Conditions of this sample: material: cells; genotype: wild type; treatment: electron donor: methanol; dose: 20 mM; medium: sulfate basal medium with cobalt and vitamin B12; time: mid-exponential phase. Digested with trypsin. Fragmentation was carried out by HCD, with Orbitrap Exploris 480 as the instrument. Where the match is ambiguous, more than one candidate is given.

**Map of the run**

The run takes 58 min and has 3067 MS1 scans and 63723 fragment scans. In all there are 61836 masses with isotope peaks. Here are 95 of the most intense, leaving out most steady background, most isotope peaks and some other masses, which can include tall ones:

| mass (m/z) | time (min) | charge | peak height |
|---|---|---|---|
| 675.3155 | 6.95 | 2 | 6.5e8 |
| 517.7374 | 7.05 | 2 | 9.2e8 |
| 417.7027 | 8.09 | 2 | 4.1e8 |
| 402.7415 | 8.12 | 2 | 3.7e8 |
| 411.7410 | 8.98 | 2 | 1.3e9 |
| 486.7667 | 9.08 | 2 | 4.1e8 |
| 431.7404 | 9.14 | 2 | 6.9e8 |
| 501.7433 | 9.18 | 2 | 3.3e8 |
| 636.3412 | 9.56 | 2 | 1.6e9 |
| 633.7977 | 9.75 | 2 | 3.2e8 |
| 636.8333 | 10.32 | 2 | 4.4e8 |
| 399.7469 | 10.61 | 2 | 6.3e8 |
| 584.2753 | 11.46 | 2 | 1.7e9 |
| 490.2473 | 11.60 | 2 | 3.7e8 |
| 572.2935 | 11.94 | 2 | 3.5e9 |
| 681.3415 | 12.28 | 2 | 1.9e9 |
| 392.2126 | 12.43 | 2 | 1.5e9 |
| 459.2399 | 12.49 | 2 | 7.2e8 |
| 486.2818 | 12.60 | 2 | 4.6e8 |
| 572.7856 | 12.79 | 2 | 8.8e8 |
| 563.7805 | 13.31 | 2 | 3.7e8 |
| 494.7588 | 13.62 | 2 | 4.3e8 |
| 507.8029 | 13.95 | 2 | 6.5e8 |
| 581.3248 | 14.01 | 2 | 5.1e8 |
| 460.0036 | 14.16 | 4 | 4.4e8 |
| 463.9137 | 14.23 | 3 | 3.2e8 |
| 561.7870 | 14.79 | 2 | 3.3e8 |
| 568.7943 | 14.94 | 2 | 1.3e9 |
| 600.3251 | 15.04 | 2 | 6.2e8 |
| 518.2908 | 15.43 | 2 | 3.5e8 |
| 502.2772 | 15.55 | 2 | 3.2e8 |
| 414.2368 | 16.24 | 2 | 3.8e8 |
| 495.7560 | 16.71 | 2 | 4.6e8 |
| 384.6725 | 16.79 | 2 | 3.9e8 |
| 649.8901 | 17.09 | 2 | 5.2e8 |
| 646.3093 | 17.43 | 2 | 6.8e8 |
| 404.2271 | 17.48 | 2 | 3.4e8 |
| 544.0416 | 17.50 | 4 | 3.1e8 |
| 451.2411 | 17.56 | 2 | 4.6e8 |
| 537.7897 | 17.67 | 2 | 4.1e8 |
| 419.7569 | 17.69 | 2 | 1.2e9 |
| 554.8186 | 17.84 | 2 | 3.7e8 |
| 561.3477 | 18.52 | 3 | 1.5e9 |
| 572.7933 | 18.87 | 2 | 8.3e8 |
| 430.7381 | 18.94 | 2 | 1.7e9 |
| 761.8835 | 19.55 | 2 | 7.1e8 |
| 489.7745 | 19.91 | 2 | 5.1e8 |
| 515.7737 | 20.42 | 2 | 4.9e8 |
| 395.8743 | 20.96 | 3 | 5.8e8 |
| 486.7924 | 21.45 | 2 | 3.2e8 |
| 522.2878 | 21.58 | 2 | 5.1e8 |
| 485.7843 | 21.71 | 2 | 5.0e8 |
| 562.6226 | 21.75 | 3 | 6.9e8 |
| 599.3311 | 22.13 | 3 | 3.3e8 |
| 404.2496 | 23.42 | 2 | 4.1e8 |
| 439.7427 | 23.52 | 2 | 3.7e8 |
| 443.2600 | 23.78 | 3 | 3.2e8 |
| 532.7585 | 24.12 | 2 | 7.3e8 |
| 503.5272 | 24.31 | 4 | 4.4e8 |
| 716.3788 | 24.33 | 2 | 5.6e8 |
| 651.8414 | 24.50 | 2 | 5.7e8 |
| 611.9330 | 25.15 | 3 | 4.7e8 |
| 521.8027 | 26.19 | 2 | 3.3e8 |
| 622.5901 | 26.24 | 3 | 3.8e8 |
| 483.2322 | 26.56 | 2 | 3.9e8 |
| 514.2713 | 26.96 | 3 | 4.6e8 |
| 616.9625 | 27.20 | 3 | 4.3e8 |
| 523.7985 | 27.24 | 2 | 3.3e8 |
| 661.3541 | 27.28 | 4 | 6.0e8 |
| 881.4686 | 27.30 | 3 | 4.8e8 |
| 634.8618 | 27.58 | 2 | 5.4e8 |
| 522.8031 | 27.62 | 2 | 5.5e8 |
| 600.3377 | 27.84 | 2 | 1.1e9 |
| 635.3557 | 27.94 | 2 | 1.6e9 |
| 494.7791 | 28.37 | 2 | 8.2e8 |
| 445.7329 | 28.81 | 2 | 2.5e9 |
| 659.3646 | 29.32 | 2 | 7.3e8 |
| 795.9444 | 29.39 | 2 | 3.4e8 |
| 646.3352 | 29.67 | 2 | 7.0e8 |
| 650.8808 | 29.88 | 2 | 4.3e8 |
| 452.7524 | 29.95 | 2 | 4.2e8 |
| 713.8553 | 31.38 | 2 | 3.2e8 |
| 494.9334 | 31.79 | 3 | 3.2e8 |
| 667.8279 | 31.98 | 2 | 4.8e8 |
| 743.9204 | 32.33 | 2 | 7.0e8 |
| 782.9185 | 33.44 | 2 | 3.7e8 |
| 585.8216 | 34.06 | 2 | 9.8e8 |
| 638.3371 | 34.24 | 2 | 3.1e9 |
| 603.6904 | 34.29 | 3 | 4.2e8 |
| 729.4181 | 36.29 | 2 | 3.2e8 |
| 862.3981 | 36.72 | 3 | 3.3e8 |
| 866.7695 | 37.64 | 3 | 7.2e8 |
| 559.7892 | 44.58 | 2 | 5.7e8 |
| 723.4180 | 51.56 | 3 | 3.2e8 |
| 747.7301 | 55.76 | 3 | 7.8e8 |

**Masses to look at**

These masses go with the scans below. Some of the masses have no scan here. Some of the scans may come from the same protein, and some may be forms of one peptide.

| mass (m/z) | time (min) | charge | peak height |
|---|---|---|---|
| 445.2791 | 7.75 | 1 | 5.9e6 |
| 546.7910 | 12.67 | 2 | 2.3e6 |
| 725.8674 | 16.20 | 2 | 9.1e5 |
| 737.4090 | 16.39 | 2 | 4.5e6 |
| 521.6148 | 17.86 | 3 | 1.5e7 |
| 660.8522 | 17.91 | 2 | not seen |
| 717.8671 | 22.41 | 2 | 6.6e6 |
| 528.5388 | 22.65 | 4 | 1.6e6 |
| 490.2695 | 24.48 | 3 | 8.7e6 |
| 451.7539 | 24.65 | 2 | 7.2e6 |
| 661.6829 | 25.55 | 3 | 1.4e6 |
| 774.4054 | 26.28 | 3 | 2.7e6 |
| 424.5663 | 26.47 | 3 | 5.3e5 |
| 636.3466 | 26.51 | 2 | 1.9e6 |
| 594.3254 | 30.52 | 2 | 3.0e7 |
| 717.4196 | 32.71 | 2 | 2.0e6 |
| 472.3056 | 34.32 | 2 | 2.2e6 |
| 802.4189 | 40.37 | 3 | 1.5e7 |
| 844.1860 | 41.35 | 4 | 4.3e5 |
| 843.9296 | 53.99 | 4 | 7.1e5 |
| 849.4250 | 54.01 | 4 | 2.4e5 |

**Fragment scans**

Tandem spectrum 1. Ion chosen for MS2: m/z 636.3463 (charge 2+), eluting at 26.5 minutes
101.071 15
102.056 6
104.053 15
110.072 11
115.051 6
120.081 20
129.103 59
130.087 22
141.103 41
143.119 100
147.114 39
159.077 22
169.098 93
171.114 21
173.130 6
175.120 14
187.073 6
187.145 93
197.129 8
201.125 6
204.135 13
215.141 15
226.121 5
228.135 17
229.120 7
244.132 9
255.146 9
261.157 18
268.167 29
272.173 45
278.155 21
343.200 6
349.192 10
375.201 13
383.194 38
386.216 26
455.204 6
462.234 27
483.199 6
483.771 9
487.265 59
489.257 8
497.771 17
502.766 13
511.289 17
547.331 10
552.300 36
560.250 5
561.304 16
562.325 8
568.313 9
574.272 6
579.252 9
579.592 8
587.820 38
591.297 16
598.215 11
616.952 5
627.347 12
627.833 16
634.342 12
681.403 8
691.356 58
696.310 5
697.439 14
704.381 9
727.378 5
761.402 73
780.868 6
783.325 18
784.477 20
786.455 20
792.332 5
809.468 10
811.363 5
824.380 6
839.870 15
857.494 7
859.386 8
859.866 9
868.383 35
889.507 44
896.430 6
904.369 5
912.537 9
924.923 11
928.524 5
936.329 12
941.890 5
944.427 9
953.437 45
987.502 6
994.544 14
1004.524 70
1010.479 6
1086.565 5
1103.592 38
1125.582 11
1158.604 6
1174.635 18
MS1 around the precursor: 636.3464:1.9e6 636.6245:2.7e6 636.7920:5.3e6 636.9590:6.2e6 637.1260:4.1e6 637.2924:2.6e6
Leading candidate: PAVDKGIQNAMK [99%]
Ions assigned: Q immonium (101.071); M immonium (104.053); y1-H2O (129.103); y1-NH3 (130.087); a2 (141.103); internal-AV-CO (143.119); y1 (147.114); b2 (169.098); internal-AV (171.114); internal-DK (244.132); b3 (268.167); y2 (278.155); internal-VDK (343.200); y3 (349.192); b4 (383.194); b10-NH3 2+ (489.257); b10 2+ (497.771); y9 2+ (502.766); b5 (511.289); y10 2+ (552.300); b6 (568.313); y5-NH3 (574.272); y11 2+ (587.820); y5 (591.297); precursor-NH3 2+ (627.833); b7 (681.403); y6 (704.381); y7 (761.402); y9-NH3 (987.502); b10 (994.544); y9 (1004.524); y10-NH3 (1086.565); y10 (1103.592); b11 (1125.582); y11 (1174.635)

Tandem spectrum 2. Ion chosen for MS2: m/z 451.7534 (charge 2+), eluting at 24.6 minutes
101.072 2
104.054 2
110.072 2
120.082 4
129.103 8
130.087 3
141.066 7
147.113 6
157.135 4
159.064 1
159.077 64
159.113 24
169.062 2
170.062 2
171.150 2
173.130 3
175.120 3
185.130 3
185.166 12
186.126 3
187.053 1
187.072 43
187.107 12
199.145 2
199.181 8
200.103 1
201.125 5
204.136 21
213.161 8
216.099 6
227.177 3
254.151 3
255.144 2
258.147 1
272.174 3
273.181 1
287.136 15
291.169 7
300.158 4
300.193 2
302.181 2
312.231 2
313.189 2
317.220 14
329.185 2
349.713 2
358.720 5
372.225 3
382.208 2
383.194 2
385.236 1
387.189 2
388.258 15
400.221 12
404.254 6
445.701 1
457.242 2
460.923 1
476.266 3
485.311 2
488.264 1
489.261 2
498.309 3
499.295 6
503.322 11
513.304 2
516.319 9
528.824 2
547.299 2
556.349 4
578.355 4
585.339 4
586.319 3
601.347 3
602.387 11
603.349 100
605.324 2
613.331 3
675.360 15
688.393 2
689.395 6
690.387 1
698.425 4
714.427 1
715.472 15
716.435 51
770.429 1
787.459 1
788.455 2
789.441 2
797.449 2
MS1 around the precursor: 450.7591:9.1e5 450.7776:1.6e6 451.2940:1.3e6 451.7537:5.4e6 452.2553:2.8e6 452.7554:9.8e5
Leading candidate: DALSQALGK [99%]
Ions assigned: Q immonium (101.072); y1-H2O (129.103); y1-NH3 (130.087); y1 (147.113); internal-AL-CO (157.135); a2 (159.077); b2-H2O (169.062); internal-LS-CO (173.130); internal-AL (185.130); y2-H2O (186.126); b2 (187.072); y2-NH3 (187.107); internal-QA (200.103); internal-LS (201.125); y2 (204.136); internal-SQ (216.099); internal-SQA (287.136); b3 (300.158); y3-NH3 (300.193); y6 2+ (302.181); internal-QAL (313.189); y3 (317.220); internal-LSQ (329.185); y7-H2O 2+ (349.713); y7 2+ (358.720); y8-H2O 2+ (385.236); b4 (387.189); y4 (388.258); internal-ALSQ (400.221); y5-NH3 (499.295); y5 (516.319); y6-H2O (585.339); y6-NH3 (586.319); y6 (603.349); y7-H2O (698.425); y7 (716.435)
Looks chimeric with: SVIVVLSGK (2+, m/z 451.29): y3 (291.169); y4 (404.254); y5 (503.322); y6 (602.387); y7 (715.472)

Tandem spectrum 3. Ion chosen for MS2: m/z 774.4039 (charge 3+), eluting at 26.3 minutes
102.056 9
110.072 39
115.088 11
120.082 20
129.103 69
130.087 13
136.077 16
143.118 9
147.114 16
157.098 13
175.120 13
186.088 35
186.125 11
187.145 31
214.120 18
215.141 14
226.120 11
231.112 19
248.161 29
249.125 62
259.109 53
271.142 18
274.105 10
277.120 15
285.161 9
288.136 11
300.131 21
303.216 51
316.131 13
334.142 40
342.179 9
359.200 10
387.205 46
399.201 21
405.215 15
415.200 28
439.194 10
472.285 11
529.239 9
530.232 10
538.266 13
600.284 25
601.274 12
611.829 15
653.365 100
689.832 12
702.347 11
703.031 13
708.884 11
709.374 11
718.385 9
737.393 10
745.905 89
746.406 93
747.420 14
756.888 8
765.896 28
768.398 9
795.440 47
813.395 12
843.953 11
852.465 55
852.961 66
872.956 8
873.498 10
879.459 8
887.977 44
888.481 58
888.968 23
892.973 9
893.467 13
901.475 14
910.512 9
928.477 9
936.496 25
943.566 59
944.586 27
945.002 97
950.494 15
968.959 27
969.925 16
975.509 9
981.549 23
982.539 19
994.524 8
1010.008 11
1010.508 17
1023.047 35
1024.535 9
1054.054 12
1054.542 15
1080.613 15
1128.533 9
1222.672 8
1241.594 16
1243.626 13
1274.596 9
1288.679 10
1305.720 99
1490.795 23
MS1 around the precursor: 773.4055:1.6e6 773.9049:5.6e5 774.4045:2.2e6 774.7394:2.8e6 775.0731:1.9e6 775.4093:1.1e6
Leading candidate: EFGVNANVGQPQVAYRETITK [99%]
Ions assigned: a1 (102.056); F immonium (120.082); y1-H2O (129.103); y1-NH3 (130.087); Y immonium (136.077); y1 (147.114); internal-GV (157.098); internal-NA (186.088); internal-VN-CO (186.125); internal-TI-CO (187.145); internal-VN (214.120); internal-TI (215.141); internal-QP (226.120); y2 (248.161); a2 (249.125); b2-H2O (259.109); internal-GVN (271.142); b2 (277.120); internal-NAN (300.131); b3-H2O (316.131); b3 (334.142); internal-GVNA (342.179); internal-VNAN (399.201); b4-H2O (415.200); b5-H2O (529.239); b5-NH3 (530.232); b6-H2O (600.284); y11 2+ (653.365); y12-NH3 2+ (708.884); y13-NH3 2+ (737.393); y13 2+ (745.905); y13 2+ iso1 (746.406); precursor-H2O 3+ (768.398); y14 2+ (795.440); b8-H2O (813.395); y15-NH3 2+ (843.953); y15 2+ (852.465); y15 2+ iso1 (852.961); y16-NH3 2+ (879.459); y16 2+ (887.977); y16 2+ iso1 (888.481); y7-NH3 (893.467); y7 (910.512); y17-NH3 2+ (936.496); y17 2+ (945.002); y8 (981.549); y18 2+ (994.524); y19 2+ (1023.047); y9 (1080.613); b12 (1241.594); y11-NH3 (1288.679); y11 (1305.720); y13 (1490.795)

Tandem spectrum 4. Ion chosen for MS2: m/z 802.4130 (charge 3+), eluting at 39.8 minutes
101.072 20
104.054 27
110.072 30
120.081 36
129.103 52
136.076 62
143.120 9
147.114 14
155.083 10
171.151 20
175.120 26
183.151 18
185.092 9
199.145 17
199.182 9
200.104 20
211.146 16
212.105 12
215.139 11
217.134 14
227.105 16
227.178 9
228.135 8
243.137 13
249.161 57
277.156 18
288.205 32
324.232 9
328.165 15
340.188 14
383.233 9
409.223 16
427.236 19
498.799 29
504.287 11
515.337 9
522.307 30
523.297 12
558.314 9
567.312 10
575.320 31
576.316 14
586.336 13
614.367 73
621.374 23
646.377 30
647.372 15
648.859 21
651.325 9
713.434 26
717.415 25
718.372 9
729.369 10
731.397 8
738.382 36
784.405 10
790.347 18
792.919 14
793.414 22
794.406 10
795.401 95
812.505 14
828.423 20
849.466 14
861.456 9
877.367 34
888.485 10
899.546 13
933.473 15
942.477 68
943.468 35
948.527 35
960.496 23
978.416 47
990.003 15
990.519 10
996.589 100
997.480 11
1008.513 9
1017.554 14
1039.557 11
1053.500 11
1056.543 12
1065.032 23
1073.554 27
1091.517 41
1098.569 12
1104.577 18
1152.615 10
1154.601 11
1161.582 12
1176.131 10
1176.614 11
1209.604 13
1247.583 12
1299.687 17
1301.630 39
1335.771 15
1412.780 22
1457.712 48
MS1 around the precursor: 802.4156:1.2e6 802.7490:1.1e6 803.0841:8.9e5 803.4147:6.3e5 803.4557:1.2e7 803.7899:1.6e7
Leading candidate: AGAQVITAHVPLSSMFGYATDLR [90%]
Ions assigned: a2 (101.072); M immonium (104.054); H immonium (110.072); F immonium (120.081); Y immonium (136.076); y1 (175.120); b3 (200.104); y2 (288.205); b4 (328.165); b5-H2O (409.223); b5 (427.236); y4 (504.287); b6-H2O (522.307); b11 2+ (523.297); y5 (575.320); y13 2+ (729.369); y6 (738.382); y7 (795.401); b9 (849.466); y17 2+ (933.473); y8 (942.477); b10 (948.527); y18 2+ (990.003); y19 2+ (1039.557); y11 (1247.583); y13 (1457.712)

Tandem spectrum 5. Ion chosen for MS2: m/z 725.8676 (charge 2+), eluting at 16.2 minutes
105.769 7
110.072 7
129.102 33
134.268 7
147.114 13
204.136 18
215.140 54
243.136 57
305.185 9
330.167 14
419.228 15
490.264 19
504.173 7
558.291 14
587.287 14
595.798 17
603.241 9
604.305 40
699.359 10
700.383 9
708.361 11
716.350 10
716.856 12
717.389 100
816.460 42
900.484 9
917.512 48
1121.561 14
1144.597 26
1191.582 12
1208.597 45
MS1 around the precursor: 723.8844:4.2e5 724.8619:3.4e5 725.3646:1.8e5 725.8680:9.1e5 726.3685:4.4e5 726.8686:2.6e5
Leading candidate: IESGM(ox)TVLNANTGK [99%]
Ions assigned: y1-H2O (129.102); y1 (147.114); y2 (204.136); a2 (215.140); b2 (243.136); y3 (305.185); b3 (330.167); y4 (419.228); y5 (490.264); y6-NH3 (587.287); y12-H2O 2+ (595.798); y6 (604.305); precursor-H2O 2+ (716.856); y7 (717.389); y8 (816.460); y9-NH3 (900.484); y9 (917.512); y11 (1121.561); y12-CH4SO (1144.597); y12-NH3 (1191.582); y12 (1208.597)

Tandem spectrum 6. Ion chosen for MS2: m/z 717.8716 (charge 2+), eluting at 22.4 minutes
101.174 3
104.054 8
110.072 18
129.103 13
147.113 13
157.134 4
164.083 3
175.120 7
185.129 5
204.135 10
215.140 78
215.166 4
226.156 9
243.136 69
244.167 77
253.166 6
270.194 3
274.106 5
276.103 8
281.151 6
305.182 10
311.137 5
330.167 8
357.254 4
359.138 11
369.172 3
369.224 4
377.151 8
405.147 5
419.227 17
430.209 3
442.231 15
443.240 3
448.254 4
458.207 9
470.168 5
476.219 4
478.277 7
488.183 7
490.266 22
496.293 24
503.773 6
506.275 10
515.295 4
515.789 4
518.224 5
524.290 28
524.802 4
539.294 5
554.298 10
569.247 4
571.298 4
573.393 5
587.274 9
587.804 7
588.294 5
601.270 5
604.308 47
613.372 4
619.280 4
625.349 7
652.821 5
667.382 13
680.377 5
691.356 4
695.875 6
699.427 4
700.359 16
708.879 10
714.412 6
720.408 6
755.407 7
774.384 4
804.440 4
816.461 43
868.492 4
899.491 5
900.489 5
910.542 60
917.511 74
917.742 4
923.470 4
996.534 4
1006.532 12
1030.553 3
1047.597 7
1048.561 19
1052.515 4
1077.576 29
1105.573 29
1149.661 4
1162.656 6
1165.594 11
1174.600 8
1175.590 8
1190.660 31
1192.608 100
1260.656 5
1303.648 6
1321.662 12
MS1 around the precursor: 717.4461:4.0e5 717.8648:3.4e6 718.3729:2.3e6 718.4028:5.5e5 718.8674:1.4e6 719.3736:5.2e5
Compared with scan 5, this peptide measures about 15.99 Da lighter. The peaks in common include scan 5's y1, y2, y3, y4, y5, y6, y8 and y9. Moved by the same mass: scan 5's y11 to 1105.573, y12 to 1192.608.
Leading candidate: IESGMTVLNANTGK [99%]
Ions assigned: M immonium (104.054); y1-H2O (129.103); y1 (147.113); y2 (204.135); a2 (215.140); b2 (243.136); internal-ESG (274.106); internal-SGM (276.103); y3 (305.182); b3 (330.167); internal-SGMT (377.151); internal-ESGM (405.147); y4 (419.227); y5 (490.266); y12-H2O 2+ (587.804); y12-NH3 2+ (588.294); b6-H2O (601.270); y6 (604.308); b6 (619.280); y13-NH3 2+ (652.821); y8 (816.461); y9-H2O (899.491); y9-NH3 (900.489); y9 (917.511); y10 (1048.561); y11 (1105.573); y12-H2O (1174.600); y12 (1192.608); y13-H2O (1303.648)

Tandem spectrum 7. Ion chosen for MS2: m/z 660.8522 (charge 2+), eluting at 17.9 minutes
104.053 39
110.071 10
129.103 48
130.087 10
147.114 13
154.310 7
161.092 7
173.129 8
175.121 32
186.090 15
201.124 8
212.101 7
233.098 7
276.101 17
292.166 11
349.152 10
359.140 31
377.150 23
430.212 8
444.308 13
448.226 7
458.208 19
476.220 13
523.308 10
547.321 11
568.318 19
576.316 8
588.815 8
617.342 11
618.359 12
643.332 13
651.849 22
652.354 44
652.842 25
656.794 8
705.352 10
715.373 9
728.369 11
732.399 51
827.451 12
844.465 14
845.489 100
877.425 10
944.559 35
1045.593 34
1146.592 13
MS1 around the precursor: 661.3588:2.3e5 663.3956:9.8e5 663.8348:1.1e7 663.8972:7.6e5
Leading candidate: SGMTVLNANTGKK [99%]
Ions assigned: M immonium (104.053); y1-H2O (129.103); y1-NH3 (130.087); y1 (147.114); internal-TV-CO (173.129); internal-NA (186.090); internal-TV (201.124); internal-MT (233.098); b3 (276.101); b4-H2O (359.140); b4 (377.150); a5 (448.226); b5-H2O (458.208); b5 (476.220); y10 2+ (523.308); y5 (547.321); y11 2+ (588.815); y12 2+ (617.342); y6 (618.359); precursor-H2O 2+ (651.849); y7-NH3 (715.373); y7 (732.399); y8 (845.489); y9 (944.559); y10 (1045.593)

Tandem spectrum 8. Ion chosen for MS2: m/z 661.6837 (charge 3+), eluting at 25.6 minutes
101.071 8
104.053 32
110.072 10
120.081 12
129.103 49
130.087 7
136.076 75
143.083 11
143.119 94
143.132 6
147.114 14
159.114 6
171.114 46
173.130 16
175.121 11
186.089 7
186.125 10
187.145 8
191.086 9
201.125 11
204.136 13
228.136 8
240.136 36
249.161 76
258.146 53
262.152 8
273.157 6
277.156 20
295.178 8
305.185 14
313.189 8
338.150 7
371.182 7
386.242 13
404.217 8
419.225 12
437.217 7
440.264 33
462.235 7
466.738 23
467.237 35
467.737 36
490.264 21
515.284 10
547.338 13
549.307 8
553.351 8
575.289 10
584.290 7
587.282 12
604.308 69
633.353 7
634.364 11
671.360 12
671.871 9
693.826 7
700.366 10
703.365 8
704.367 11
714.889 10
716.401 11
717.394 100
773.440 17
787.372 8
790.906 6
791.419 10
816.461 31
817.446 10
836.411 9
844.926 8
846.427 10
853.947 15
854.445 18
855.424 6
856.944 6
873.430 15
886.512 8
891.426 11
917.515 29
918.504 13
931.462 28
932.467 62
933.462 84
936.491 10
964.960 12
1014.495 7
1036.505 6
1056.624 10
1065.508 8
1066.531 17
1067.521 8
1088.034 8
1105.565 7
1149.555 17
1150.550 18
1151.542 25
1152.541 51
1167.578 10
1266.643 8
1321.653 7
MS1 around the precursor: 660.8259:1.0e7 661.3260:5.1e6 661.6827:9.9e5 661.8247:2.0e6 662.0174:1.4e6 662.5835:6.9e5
Relative to scan 6, the neutral mass is about 548.30 Da heavier. The peaks in common include that scan's y2, y3, y4, y5, y6, y8, y9 and y11. Shifted by that mass: that scan's b6 to 1167.578 (b11 here).
Leading candidate: LYSGKIESGMTVLNANTGK [99%]
Ions assigned: M immonium (104.053); y1-H2O (129.103); y1-NH3 (130.087); Y immonium (136.076); y1 (147.114); y2-H2O (186.125); y2 (204.136); a2 (249.161); internal-SGK (273.157); b2 (277.156); y3 (305.185); internal-SGKI (386.242); y4 (419.225); y5 (490.264); b5 (549.307); b11-H2O 2+ (575.289); b11 2+ (584.290); y6-NH3 (587.282); y6 (604.308); y7-NH3 (700.366); y7 (717.394); y8 (816.461); y17 2+ (853.947); y17 2+ iso1 (854.445); y9 (917.515); b10 (1066.531); y11 (1105.565); b11-NH3 (1150.550); b11 (1167.578); b12 (1266.643); y13 (1321.653)
Looks chimeric with: AVSMPMAEVAADK (2+, m/z 660.32): b2 (171.114); b3 (258.146); y4 (404.217); y7 (703.365); y9 (931.462)

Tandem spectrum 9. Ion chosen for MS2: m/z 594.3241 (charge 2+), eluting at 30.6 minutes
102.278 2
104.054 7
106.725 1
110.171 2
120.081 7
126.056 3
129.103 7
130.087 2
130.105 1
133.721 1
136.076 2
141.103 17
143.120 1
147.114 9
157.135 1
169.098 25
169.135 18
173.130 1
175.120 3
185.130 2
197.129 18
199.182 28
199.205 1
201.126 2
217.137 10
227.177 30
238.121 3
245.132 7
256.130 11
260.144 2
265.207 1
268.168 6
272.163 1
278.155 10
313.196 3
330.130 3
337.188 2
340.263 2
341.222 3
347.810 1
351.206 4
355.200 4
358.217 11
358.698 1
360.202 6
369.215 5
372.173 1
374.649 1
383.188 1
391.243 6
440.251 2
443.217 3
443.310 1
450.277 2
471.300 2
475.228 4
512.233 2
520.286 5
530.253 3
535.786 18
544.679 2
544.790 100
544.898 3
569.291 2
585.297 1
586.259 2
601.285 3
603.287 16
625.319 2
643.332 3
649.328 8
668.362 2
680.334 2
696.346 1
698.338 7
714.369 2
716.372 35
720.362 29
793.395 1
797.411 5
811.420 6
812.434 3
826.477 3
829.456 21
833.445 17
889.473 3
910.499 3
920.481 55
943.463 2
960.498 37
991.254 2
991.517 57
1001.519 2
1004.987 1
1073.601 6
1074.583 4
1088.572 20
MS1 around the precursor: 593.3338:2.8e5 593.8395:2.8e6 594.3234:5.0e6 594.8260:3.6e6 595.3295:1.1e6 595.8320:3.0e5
Leading candidate: VPASLAEEIMK [99%]
Ions assigned: M immonium (104.054); y1-H2O (129.103); y1-NH3 (130.087); y1-H2O iso1 (130.105); internal-PA-CO (141.103); y1 (147.114); internal-LA-CO (157.135); internal-PA (169.098); a2 (169.135); internal-SL-CO (173.130); internal-LA (185.130); b2 (197.129); internal-SL (201.126); internal-IM-CO (217.137); internal-PAS-H2O (238.121); internal-IM (245.132); internal-PAS (256.130); y2-H2O (260.144); b3 (268.168); internal-ASL (272.163); y2 (278.155); internal-AEE (330.130); b4-H2O (337.188); b4 (355.200); internal-PASL (369.215); y3 (391.243); internal-PASLA (440.251); internal-LAEE (443.217); b5-H2O (450.277); y4 (520.286); y10-H2O 2+ (535.786); y10 2+ (544.790); y5 (649.328); b7 (668.362); y6 (720.362); b8 (797.411); y7 (833.445); b9 (910.499); y8 (920.481); y9 (991.517); y10 (1088.572)

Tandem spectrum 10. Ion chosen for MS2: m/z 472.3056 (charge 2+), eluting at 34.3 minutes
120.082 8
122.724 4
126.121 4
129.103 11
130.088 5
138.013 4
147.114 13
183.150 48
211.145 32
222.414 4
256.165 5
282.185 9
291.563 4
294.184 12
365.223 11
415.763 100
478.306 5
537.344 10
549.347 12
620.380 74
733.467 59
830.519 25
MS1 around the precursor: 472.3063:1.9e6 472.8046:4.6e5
Leading candidate: LPLAALAFK [99%]
Ions assigned: F immonium (120.082); y1-H2O (129.103); y1-NH3 (130.088); y1 (147.114); a2 (183.150); b2 (211.145); internal-PLA (282.185); y2 (294.184); y3 (365.223); y8 2+ (415.763); y4 (478.306); internal-PLAALA (537.344); y5 (549.347); y6 (620.380); y7 (733.467); y8 (830.519)

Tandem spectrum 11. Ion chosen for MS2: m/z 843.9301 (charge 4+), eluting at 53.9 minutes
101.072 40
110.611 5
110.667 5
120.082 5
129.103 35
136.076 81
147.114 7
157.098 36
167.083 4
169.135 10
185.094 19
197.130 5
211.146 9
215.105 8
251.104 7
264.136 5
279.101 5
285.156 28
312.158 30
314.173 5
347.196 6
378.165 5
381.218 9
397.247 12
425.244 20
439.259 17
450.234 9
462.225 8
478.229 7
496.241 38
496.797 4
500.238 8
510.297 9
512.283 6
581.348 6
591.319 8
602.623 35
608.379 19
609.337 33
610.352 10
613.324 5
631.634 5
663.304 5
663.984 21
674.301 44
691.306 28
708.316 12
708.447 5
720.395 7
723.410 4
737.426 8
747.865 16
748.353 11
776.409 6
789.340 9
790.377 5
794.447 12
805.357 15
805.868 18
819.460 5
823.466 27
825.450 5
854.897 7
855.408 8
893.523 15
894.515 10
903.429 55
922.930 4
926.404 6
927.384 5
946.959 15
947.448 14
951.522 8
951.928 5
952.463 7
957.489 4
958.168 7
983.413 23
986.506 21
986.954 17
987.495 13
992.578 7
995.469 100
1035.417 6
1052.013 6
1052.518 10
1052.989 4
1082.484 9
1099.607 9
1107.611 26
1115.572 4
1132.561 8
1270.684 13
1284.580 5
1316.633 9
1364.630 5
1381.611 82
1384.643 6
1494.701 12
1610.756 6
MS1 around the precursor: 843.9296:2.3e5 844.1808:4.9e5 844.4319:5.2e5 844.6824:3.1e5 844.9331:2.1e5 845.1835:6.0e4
Leading candidate: GVQPLLDAVVDYLPSPVDIPAMVGHDPDDAEK [99%]
Ions assigned: Q immonium (101.072); a2 (129.103); Y immonium (136.076); y1 (147.114); b2 (157.098); internal-PS-H2O (167.083); internal-PV-CO (169.135); internal-PS (185.094); internal-PV (197.130); internal-PL (211.146); internal-VD (215.105); internal-DY-CO (251.104); internal-DY (279.101); b3 (285.156); internal-PVD (312.158); internal-VVD (314.173); y3 (347.196); internal-PSPV (381.218); internal-PVDI (425.244); internal-PLLD (439.259); y4 (462.225); internal-PSPVD (496.241); internal-PLLDA (510.297); y17 3+ (602.623); b6 (608.379); y18 3+ (631.634); y19 3+ (663.984); y6 (674.301); y13 2+ (691.306); b7 (723.410); y14 2+ (747.865); y7 (789.340); b8 (794.447); y15 2+ (805.357); y16 2+ (854.897); b9 (893.523); y17 2+ (903.429); y8 (926.404); y18 2+ (946.959); y9 (983.413); y19-NH3 2+ (986.954); b10 (992.578); y19 2+ (995.469); y20 2+ (1052.013); y20 2+ iso1 (1052.518); y10 (1082.484); b11 (1107.611); b12 (1270.684); y12 (1284.580); y25-H2O 2+ (1316.633); y13 (1381.611); y14 (1494.701)

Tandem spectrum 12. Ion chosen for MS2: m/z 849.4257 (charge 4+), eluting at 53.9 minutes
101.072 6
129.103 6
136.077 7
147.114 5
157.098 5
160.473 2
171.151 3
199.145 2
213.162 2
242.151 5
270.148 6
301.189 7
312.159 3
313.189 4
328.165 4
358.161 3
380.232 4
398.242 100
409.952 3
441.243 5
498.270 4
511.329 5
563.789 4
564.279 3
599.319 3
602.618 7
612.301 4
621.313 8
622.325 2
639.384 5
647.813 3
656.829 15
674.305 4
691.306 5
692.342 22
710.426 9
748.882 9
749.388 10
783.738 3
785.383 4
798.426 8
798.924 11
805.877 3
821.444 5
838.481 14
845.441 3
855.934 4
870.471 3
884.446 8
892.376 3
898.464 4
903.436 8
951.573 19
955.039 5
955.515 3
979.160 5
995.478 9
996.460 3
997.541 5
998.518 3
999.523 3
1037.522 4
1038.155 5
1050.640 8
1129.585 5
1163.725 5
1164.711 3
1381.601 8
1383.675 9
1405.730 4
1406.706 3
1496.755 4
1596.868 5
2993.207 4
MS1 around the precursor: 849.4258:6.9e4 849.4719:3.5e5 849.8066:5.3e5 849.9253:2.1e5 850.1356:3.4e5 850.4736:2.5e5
Leading candidate: GVQPLLDAVVDYLPSPVDIPAMVGHDPDDAEK with a sodium ion in place of a proton (+21.982 Da); the site is not settled [40%]
Ions assigned: Q immonium (101.072); a2 (129.103); Y immonium (136.077); y1 (147.114); b2 (157.098); y17 3+ (602.618); y6 (674.305); y13 2+ (691.306); b8-H2O (798.426); b9-NH3 (898.464); y17 2+ (903.436); y19 2+ (995.478); b10-NH3 (997.541); y29 3+ (1037.522); b11 (1129.585); y13 (1381.601); b13 (1405.730)

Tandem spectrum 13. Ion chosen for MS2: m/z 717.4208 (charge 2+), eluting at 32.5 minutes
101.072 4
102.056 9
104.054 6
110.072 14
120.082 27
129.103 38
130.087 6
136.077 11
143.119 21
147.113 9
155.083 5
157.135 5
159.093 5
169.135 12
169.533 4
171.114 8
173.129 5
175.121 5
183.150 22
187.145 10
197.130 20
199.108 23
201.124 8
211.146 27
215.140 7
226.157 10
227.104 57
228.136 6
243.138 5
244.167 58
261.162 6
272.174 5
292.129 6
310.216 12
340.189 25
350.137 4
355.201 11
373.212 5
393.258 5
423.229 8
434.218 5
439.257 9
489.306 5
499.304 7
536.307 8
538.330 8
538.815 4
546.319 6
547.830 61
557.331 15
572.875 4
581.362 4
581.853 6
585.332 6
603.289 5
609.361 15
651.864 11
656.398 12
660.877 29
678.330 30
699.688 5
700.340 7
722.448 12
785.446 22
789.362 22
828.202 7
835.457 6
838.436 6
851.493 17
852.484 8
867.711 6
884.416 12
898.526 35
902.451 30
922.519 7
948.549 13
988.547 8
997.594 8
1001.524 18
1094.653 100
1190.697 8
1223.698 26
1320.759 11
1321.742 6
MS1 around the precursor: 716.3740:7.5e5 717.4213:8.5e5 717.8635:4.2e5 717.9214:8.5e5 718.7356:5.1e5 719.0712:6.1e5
Leading candidate: IPEPVIEVAIEPK [99%]
Ions assigned: E immonium (102.056); y1-H2O (129.103); y1-NH3 (130.087); internal-VA-CO (143.119); y1 (147.113); internal-PV-CO (169.135); internal-VA (171.114); a2 (183.150); internal-PV (197.130); internal-PE-CO (199.108); b2 (211.146); internal-IE-CO (215.140); y2-H2O (226.157); internal-PE (227.104); internal-IE (243.138); y2 (244.167); internal-PVI (310.216); b3 (340.189); y3-H2O (355.201); y3 (373.212); internal-PEPV (423.229); internal-EPVI (439.257); y9 2+ (499.304); b5 (536.307); internal-PVIEV (538.330); y10-H2O 2+ (538.815); y10 2+ (547.830); y5 (557.331); internal-PVIEVA (609.361); y12-H2O 2+ (651.864); y6 (656.398); y12 2+ (660.877); y7 (785.446); y8 (898.526); b9 (948.549); y9 (997.594); y10 (1094.653); y11 (1223.698); y12 (1320.759)

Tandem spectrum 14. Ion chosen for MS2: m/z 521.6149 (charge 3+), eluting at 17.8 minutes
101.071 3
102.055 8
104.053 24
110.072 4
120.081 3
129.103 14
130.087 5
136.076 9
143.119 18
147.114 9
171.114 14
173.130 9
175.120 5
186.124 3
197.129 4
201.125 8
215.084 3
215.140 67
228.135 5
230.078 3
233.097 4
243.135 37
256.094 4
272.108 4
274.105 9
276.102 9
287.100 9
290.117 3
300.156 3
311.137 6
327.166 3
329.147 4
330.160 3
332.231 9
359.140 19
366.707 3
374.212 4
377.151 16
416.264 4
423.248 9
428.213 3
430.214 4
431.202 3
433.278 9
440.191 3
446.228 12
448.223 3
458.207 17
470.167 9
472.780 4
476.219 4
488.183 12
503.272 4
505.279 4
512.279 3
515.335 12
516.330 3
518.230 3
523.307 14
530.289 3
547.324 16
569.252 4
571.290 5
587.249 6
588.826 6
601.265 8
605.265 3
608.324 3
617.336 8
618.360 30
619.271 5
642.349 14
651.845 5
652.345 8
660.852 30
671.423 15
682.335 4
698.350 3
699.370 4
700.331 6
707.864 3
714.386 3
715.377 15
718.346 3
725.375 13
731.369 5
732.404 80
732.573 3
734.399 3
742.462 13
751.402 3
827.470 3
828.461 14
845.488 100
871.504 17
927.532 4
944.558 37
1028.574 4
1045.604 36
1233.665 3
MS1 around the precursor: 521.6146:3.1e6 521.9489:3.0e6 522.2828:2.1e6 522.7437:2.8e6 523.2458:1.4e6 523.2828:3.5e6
Against scan 6, this peptide measures about 128.09 Da heavier. Recurring here: scan 6's b2 and y1. Shifted by that mass: that scan's y2 to 332.231 (y3 here), y3 to 433.278 (y4 here), y4 to 547.324 (y5 here), y5 to 618.360 (y6 here), y6 to 732.404 (y7 here).
Leading candidate: IESGMTVLNANTGKK [99%]
Ions assigned: E immonium (102.055); M immonium (104.053); y1-H2O (129.103); y1-NH3 (130.087); y1 (147.114); internal-TV-CO (173.130); internal-GK (186.124); internal-TV (201.125); internal-MT-H2O (215.084); a2 (215.140); internal-LN (228.135); internal-MT (233.097); b2 (243.135); internal-ESG-H2O (256.094); internal-GMT-H2O (272.108); internal-ESG (274.105); internal-SGM (276.102); internal-GMT (290.117); y3 (332.231); y7 2+ (366.707); internal-SGMT (377.151); y8 2+ (423.248); y4 (433.278); y9 2+ (472.780); b5 (518.230); y10 2+ (523.307); y5 (547.324); y11 2+ (588.826); b6-H2O (601.265); y12 2+ (617.336); y6 (618.360); y13-H2O 2+ (651.845); y13-NH3 2+ (652.345); y13 2+ (660.852); b7-H2O (700.331); y7-H2O (714.386); y7-NH3 (715.377); b7 (718.346); y14 2+ (725.375); y7 (732.404); y8-H2O (827.470); y8-NH3 (828.461); y8 (845.488); y9-NH3 (927.532); y9 (944.558); y10-NH3 (1028.574); y10 (1045.604); y12 (1233.665)
Looks chimeric with: AVEAGVVAVAR (2+, m/z 521.31): b2 (171.114); y1 (175.120); b3 (300.156); y4 (416.264); b5 (428.213); y5 (515.335); y7 (671.423); y8 (742.462); y9 (871.504)

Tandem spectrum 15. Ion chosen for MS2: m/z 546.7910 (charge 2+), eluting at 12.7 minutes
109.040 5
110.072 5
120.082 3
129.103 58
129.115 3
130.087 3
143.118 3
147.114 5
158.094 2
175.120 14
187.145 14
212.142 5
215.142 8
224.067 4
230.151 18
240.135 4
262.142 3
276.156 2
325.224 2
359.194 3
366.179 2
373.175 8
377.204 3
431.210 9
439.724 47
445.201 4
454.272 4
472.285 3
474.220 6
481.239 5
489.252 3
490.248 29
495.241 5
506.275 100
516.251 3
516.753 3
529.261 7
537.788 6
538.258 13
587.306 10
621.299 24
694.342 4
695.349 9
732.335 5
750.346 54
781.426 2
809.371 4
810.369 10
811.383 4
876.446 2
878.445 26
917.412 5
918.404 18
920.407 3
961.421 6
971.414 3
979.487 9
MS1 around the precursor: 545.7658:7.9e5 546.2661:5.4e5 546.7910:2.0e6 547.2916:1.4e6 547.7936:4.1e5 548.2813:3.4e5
Leading candidate: LTKEDPSFR [99%]
Ions assigned: F immonium (120.082); R immonium (129.115); y1-NH3 (158.094); y1 (175.120); a2 (187.145); internal-TK-H2O (212.142); b2 (215.142); internal-TK (230.151); b3-H2O (325.224); internal-TKE (359.194); internal-KED (373.175); y7-NH3 2+ (431.210); y7 2+ (439.724); b4-H2O (454.272); internal-TKED (474.220); y8-H2O 2+ (481.239); y4-NH3 (489.252); y8 2+ (490.248); y4 (506.275); precursor-H2O 2+ (537.788); b5 (587.306); y5 (621.299); y6-H2O (732.335); y6 (750.346); y7 (878.445); y8 (979.487)

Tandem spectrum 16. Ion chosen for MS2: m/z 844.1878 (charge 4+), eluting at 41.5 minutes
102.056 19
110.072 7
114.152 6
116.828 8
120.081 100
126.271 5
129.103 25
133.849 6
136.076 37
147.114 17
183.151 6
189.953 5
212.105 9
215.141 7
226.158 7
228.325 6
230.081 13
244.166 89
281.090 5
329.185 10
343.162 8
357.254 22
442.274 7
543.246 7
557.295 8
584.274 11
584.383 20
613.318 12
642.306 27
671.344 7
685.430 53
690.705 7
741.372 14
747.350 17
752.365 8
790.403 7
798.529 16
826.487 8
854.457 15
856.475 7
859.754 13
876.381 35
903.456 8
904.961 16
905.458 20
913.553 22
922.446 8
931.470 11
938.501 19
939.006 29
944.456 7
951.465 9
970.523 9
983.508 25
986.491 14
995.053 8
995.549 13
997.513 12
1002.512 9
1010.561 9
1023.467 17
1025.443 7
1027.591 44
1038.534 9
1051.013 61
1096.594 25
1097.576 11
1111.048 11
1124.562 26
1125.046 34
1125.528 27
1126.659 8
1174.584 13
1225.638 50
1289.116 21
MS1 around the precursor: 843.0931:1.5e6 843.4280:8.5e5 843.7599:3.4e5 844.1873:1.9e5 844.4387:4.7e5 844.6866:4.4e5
Leading candidate: GQYGHVVLEIEPKEDGGYEFVNDITGGIIPK [99%]
Ions assigned: E immonium (102.056); H immonium (110.072); F immonium (120.081); y1-H2O (129.103); Y immonium (136.076); y1 (147.114); internal-IT (215.141); y2-H2O (226.158); internal-ND (230.081); y2 (244.166); internal-ITGG (329.185); y3 (357.254); b5 (543.246); internal-PKEDGG (584.274); y6 (584.383); b11 2+ (613.318); b6 (642.306); y7 (685.430); b7 (741.372); b14 2+ (790.403); y8 (798.529); b8 (854.457); b17 2+ (904.961); b17 2+ iso1 (905.458); y9 (913.553); b9 (983.508); b18 2+ (986.491); y10-NH3 (1010.561); y10 (1027.591); b19 2+ (1051.013); b10 (1096.594); b20 2+ (1124.562); y11 (1126.659); b11 (1225.638)

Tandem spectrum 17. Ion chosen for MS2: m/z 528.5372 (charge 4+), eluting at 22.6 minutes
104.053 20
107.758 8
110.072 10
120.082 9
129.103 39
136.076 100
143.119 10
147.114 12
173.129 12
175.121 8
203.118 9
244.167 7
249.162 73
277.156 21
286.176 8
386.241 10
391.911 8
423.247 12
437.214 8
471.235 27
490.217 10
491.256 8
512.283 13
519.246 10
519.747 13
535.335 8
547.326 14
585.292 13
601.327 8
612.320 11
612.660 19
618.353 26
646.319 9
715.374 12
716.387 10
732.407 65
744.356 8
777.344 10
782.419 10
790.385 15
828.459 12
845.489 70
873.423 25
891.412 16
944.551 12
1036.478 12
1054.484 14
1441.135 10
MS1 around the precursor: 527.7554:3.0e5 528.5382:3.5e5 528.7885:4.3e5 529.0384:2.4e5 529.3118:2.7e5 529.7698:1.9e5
Relative to scan 8, the neutral mass is about 128.09 Da heavier. The peaks in common include that scan's b2 and y1. Shifted by that mass: scan 8's y4 to 547.326 (y5 here), y5 to 618.353 (y6 here), y6 to 732.407 (y7 here), y7 to 845.489 (y8 here), y8 to 944.551 (y9 here).
Leading candidate: LYSGKIESGMTVLNANTGKK [90%]
Ions assigned: M immonium (104.053); y1-H2O (129.103); Y immonium (136.076); y1 (147.114); a2 (249.162); b2 (277.156); internal-SGKI (386.241); y8 2+ (423.247); y5 (547.326); y6-NH3 (601.327); y18 3+ (612.320); y18 3+ iso1 (612.660); y6 (618.353); y7-NH3 (715.374); y7 (732.407); y8-NH3 (828.459); y8 (845.489); y9 (944.551)

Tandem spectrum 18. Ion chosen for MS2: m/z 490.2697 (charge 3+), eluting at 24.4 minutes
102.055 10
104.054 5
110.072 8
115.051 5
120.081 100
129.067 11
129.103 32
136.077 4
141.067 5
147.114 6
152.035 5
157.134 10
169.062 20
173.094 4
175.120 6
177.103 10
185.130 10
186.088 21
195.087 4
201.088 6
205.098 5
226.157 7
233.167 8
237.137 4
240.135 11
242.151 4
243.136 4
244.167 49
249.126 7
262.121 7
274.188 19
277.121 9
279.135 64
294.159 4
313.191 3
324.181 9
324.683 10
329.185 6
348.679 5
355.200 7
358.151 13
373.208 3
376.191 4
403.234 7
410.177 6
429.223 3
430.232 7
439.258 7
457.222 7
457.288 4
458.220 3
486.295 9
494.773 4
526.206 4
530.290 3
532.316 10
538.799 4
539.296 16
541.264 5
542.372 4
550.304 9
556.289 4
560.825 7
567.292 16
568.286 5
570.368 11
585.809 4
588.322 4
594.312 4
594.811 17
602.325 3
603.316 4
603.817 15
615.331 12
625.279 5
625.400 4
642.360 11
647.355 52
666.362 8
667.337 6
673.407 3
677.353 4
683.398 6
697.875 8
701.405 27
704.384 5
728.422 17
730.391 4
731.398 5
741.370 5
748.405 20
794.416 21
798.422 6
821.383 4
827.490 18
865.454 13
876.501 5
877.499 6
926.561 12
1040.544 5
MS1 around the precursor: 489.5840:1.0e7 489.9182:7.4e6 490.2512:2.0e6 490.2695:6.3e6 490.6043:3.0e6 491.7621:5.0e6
Relative to scan 16, this peptide measures about 1904.93 Da lighter. Shared peaks include scan 16's b7, y1 and y2.
Leading candidate: GQYGHVVLEIEPK [99%]
Ions assigned: E immonium (102.055); H immonium (110.072); y1-H2O (129.103); Y immonium (136.077); y1 (147.114); b2-NH3 (169.062); b2 (186.088); y2-H2O (226.157); y2 (244.167); internal-GHV (294.159); y3-H2O (355.200); internal-YGH (358.151); y3 (373.208); internal-YGHV (457.222); y4 (486.295); b5-NH3 (526.206); y9 2+ (532.316); y10 2+ (560.825); y5 (615.331); b6-NH3 (625.279); y11 2+ (642.360); y12-NH3 2+ (697.875); y6 (728.422); b7 (741.370); y7 (827.490); y8 (926.561)
Looks chimeric with: GGFEAEKTPFEVR (3+, m/z 489.58): b2 (115.051); y1 (175.120); b3 (262.121); y2 (274.188); y3 (403.234); y4 (550.304); y5 (647.355); y6 (748.405); y7 (876.501)

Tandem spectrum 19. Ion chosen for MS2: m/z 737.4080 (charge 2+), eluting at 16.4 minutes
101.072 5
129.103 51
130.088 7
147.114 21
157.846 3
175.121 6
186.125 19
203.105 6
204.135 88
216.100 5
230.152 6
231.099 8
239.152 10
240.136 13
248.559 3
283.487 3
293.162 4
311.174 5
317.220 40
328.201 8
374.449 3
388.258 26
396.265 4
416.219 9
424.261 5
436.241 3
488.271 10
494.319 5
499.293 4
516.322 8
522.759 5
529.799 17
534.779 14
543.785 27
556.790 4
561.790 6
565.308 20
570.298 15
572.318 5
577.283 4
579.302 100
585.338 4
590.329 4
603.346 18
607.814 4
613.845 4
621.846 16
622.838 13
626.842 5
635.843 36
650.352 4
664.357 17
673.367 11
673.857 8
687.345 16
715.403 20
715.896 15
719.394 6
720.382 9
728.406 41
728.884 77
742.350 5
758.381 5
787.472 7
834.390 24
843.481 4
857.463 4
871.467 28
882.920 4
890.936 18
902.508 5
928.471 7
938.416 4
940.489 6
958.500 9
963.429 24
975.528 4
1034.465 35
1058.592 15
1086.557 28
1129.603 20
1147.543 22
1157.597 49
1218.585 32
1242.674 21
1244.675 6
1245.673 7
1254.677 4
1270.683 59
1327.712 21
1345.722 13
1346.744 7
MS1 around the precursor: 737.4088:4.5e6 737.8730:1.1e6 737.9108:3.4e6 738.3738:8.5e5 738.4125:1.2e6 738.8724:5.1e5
Compared with scan 2, the neutral mass is about 571.31 Da heavier. Shared peaks include scan 2's y1, y2, y3, y4, y5 and y6. Shifted by that mass: scan 2's b2 to 758.381 (b7 here), b3 to 871.467 (b8 here), b4 to 958.500 (b9 here).
Leading candidate: TKADRDALSQALGK [95%] / KTADRDALSQALGK [5%]
The order of two neighbouring residues is in doubt.
Ions assigned under the best match: Q immonium (101.072); y1-H2O (129.103); y1-NH3 (130.088); y1 (147.114); y2-H2O (186.125); y2 (204.135); internal-SQ (216.100); b2 (230.152); y3 (317.220); y4 (388.258); b4 (416.219); b8 2+ (436.241); y5-NH3 (499.293); y5 (516.322); y10 2+ (529.799); b10-H2O 2+ (534.779); b10 2+ (543.785); b11-H2O 2+ (570.298); b5 (572.318); b11 2+ (579.302); y6-H2O (585.338); y6 (603.346); y12 2+ (622.838); b12-H2O 2+ (626.842); b12 2+ (635.843); b13 2+ (664.357); b6 (687.345); precursor-H2O 2+ (728.406); precursor-NH3 2+ (728.884); b7 (758.381); y8 (787.472); b8 (871.467); y9 (902.508); b9-H2O (940.489); b9 (958.500); y10 (1058.592); b10 (1086.557); a11 (1129.603); b11 (1157.597); y12 (1244.675); y12 iso1 (1245.673); b12 (1270.683); b13 (1327.712)
Looks chimeric with: QKALAEGEAAAMER (2+, m/z 737.87): y1 (175.121); b3 (328.201); y5 (577.283); y9 (963.429); y10 (1034.465); y11 (1147.543); y12 (1218.585)

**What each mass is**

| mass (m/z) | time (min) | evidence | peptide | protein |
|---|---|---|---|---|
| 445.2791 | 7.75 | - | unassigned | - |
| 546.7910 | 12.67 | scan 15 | LTKEDPSFR | fusA |
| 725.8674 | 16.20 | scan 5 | IESGM(ox)TVLNANTGK | fusA |
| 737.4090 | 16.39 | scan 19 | TKADRDALSQALGK | fusA |
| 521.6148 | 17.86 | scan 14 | IESGMTVLNANTGKK | fusA |
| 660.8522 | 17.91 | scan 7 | SGMTVLNANTGKK | fusA |
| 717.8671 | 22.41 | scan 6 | IESGMTVLNANTGK | fusA |
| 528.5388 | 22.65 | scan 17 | LYSGKIESGMTVLNANTGKK | fusA |
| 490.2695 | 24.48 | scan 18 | GQYGHVVLEIEPK | fusA |
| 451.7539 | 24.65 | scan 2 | DALSQALGK | fusA |
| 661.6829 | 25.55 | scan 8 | LYSGKIESGMTVLNANTGK | fusA |
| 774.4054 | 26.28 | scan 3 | EFGVNANVGQPQVAYRETITK | fusA |
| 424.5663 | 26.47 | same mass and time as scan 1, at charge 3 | PAVDKGIQNAMK | fusA |
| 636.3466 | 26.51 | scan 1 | PAVDKGIQNAMK | fusA |
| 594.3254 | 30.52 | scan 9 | VPASLAEEIMK | fusA |
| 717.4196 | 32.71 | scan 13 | IPEPVIEVAIEPK | fusA |
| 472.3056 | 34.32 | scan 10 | LPLAALAFK | fusA |
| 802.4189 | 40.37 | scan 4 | AGAQVITAHVPLSSMFGYATDLR | fusA |
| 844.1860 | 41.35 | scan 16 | GQYGHVVLEIEPKEDGGYEFVNDITGGIIPK | fusA |
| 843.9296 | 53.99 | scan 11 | GVQPLLDAVVDYLPSPVDIPAMVGHDPDDAEK | fusA |
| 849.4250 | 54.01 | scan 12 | GVQPLLDAVVDYLPSPVDIPAMVGHDPDDAEK with a sodium ion in place of a proton (+21.982 Da) (unlocalised) (only a guess) | fusA, if the peptide is right |

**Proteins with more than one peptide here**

- Scans 1, 2, 3, 4, 5, 6, 7, 8, 9, 10, 11, 13, 14, 15, 16, 17, 18 and 19: 17 peptides of Elongation factor G (fusA, A0A4P6HNU5, Solidesulfovibrio carbinolicus). These scans cover residues 267-298, 308-316, 331-350, 404-439, 469-489, 505-535, 539-550, 637-659 and 678-688 of its 690 residues. Scan 12 may belong here too.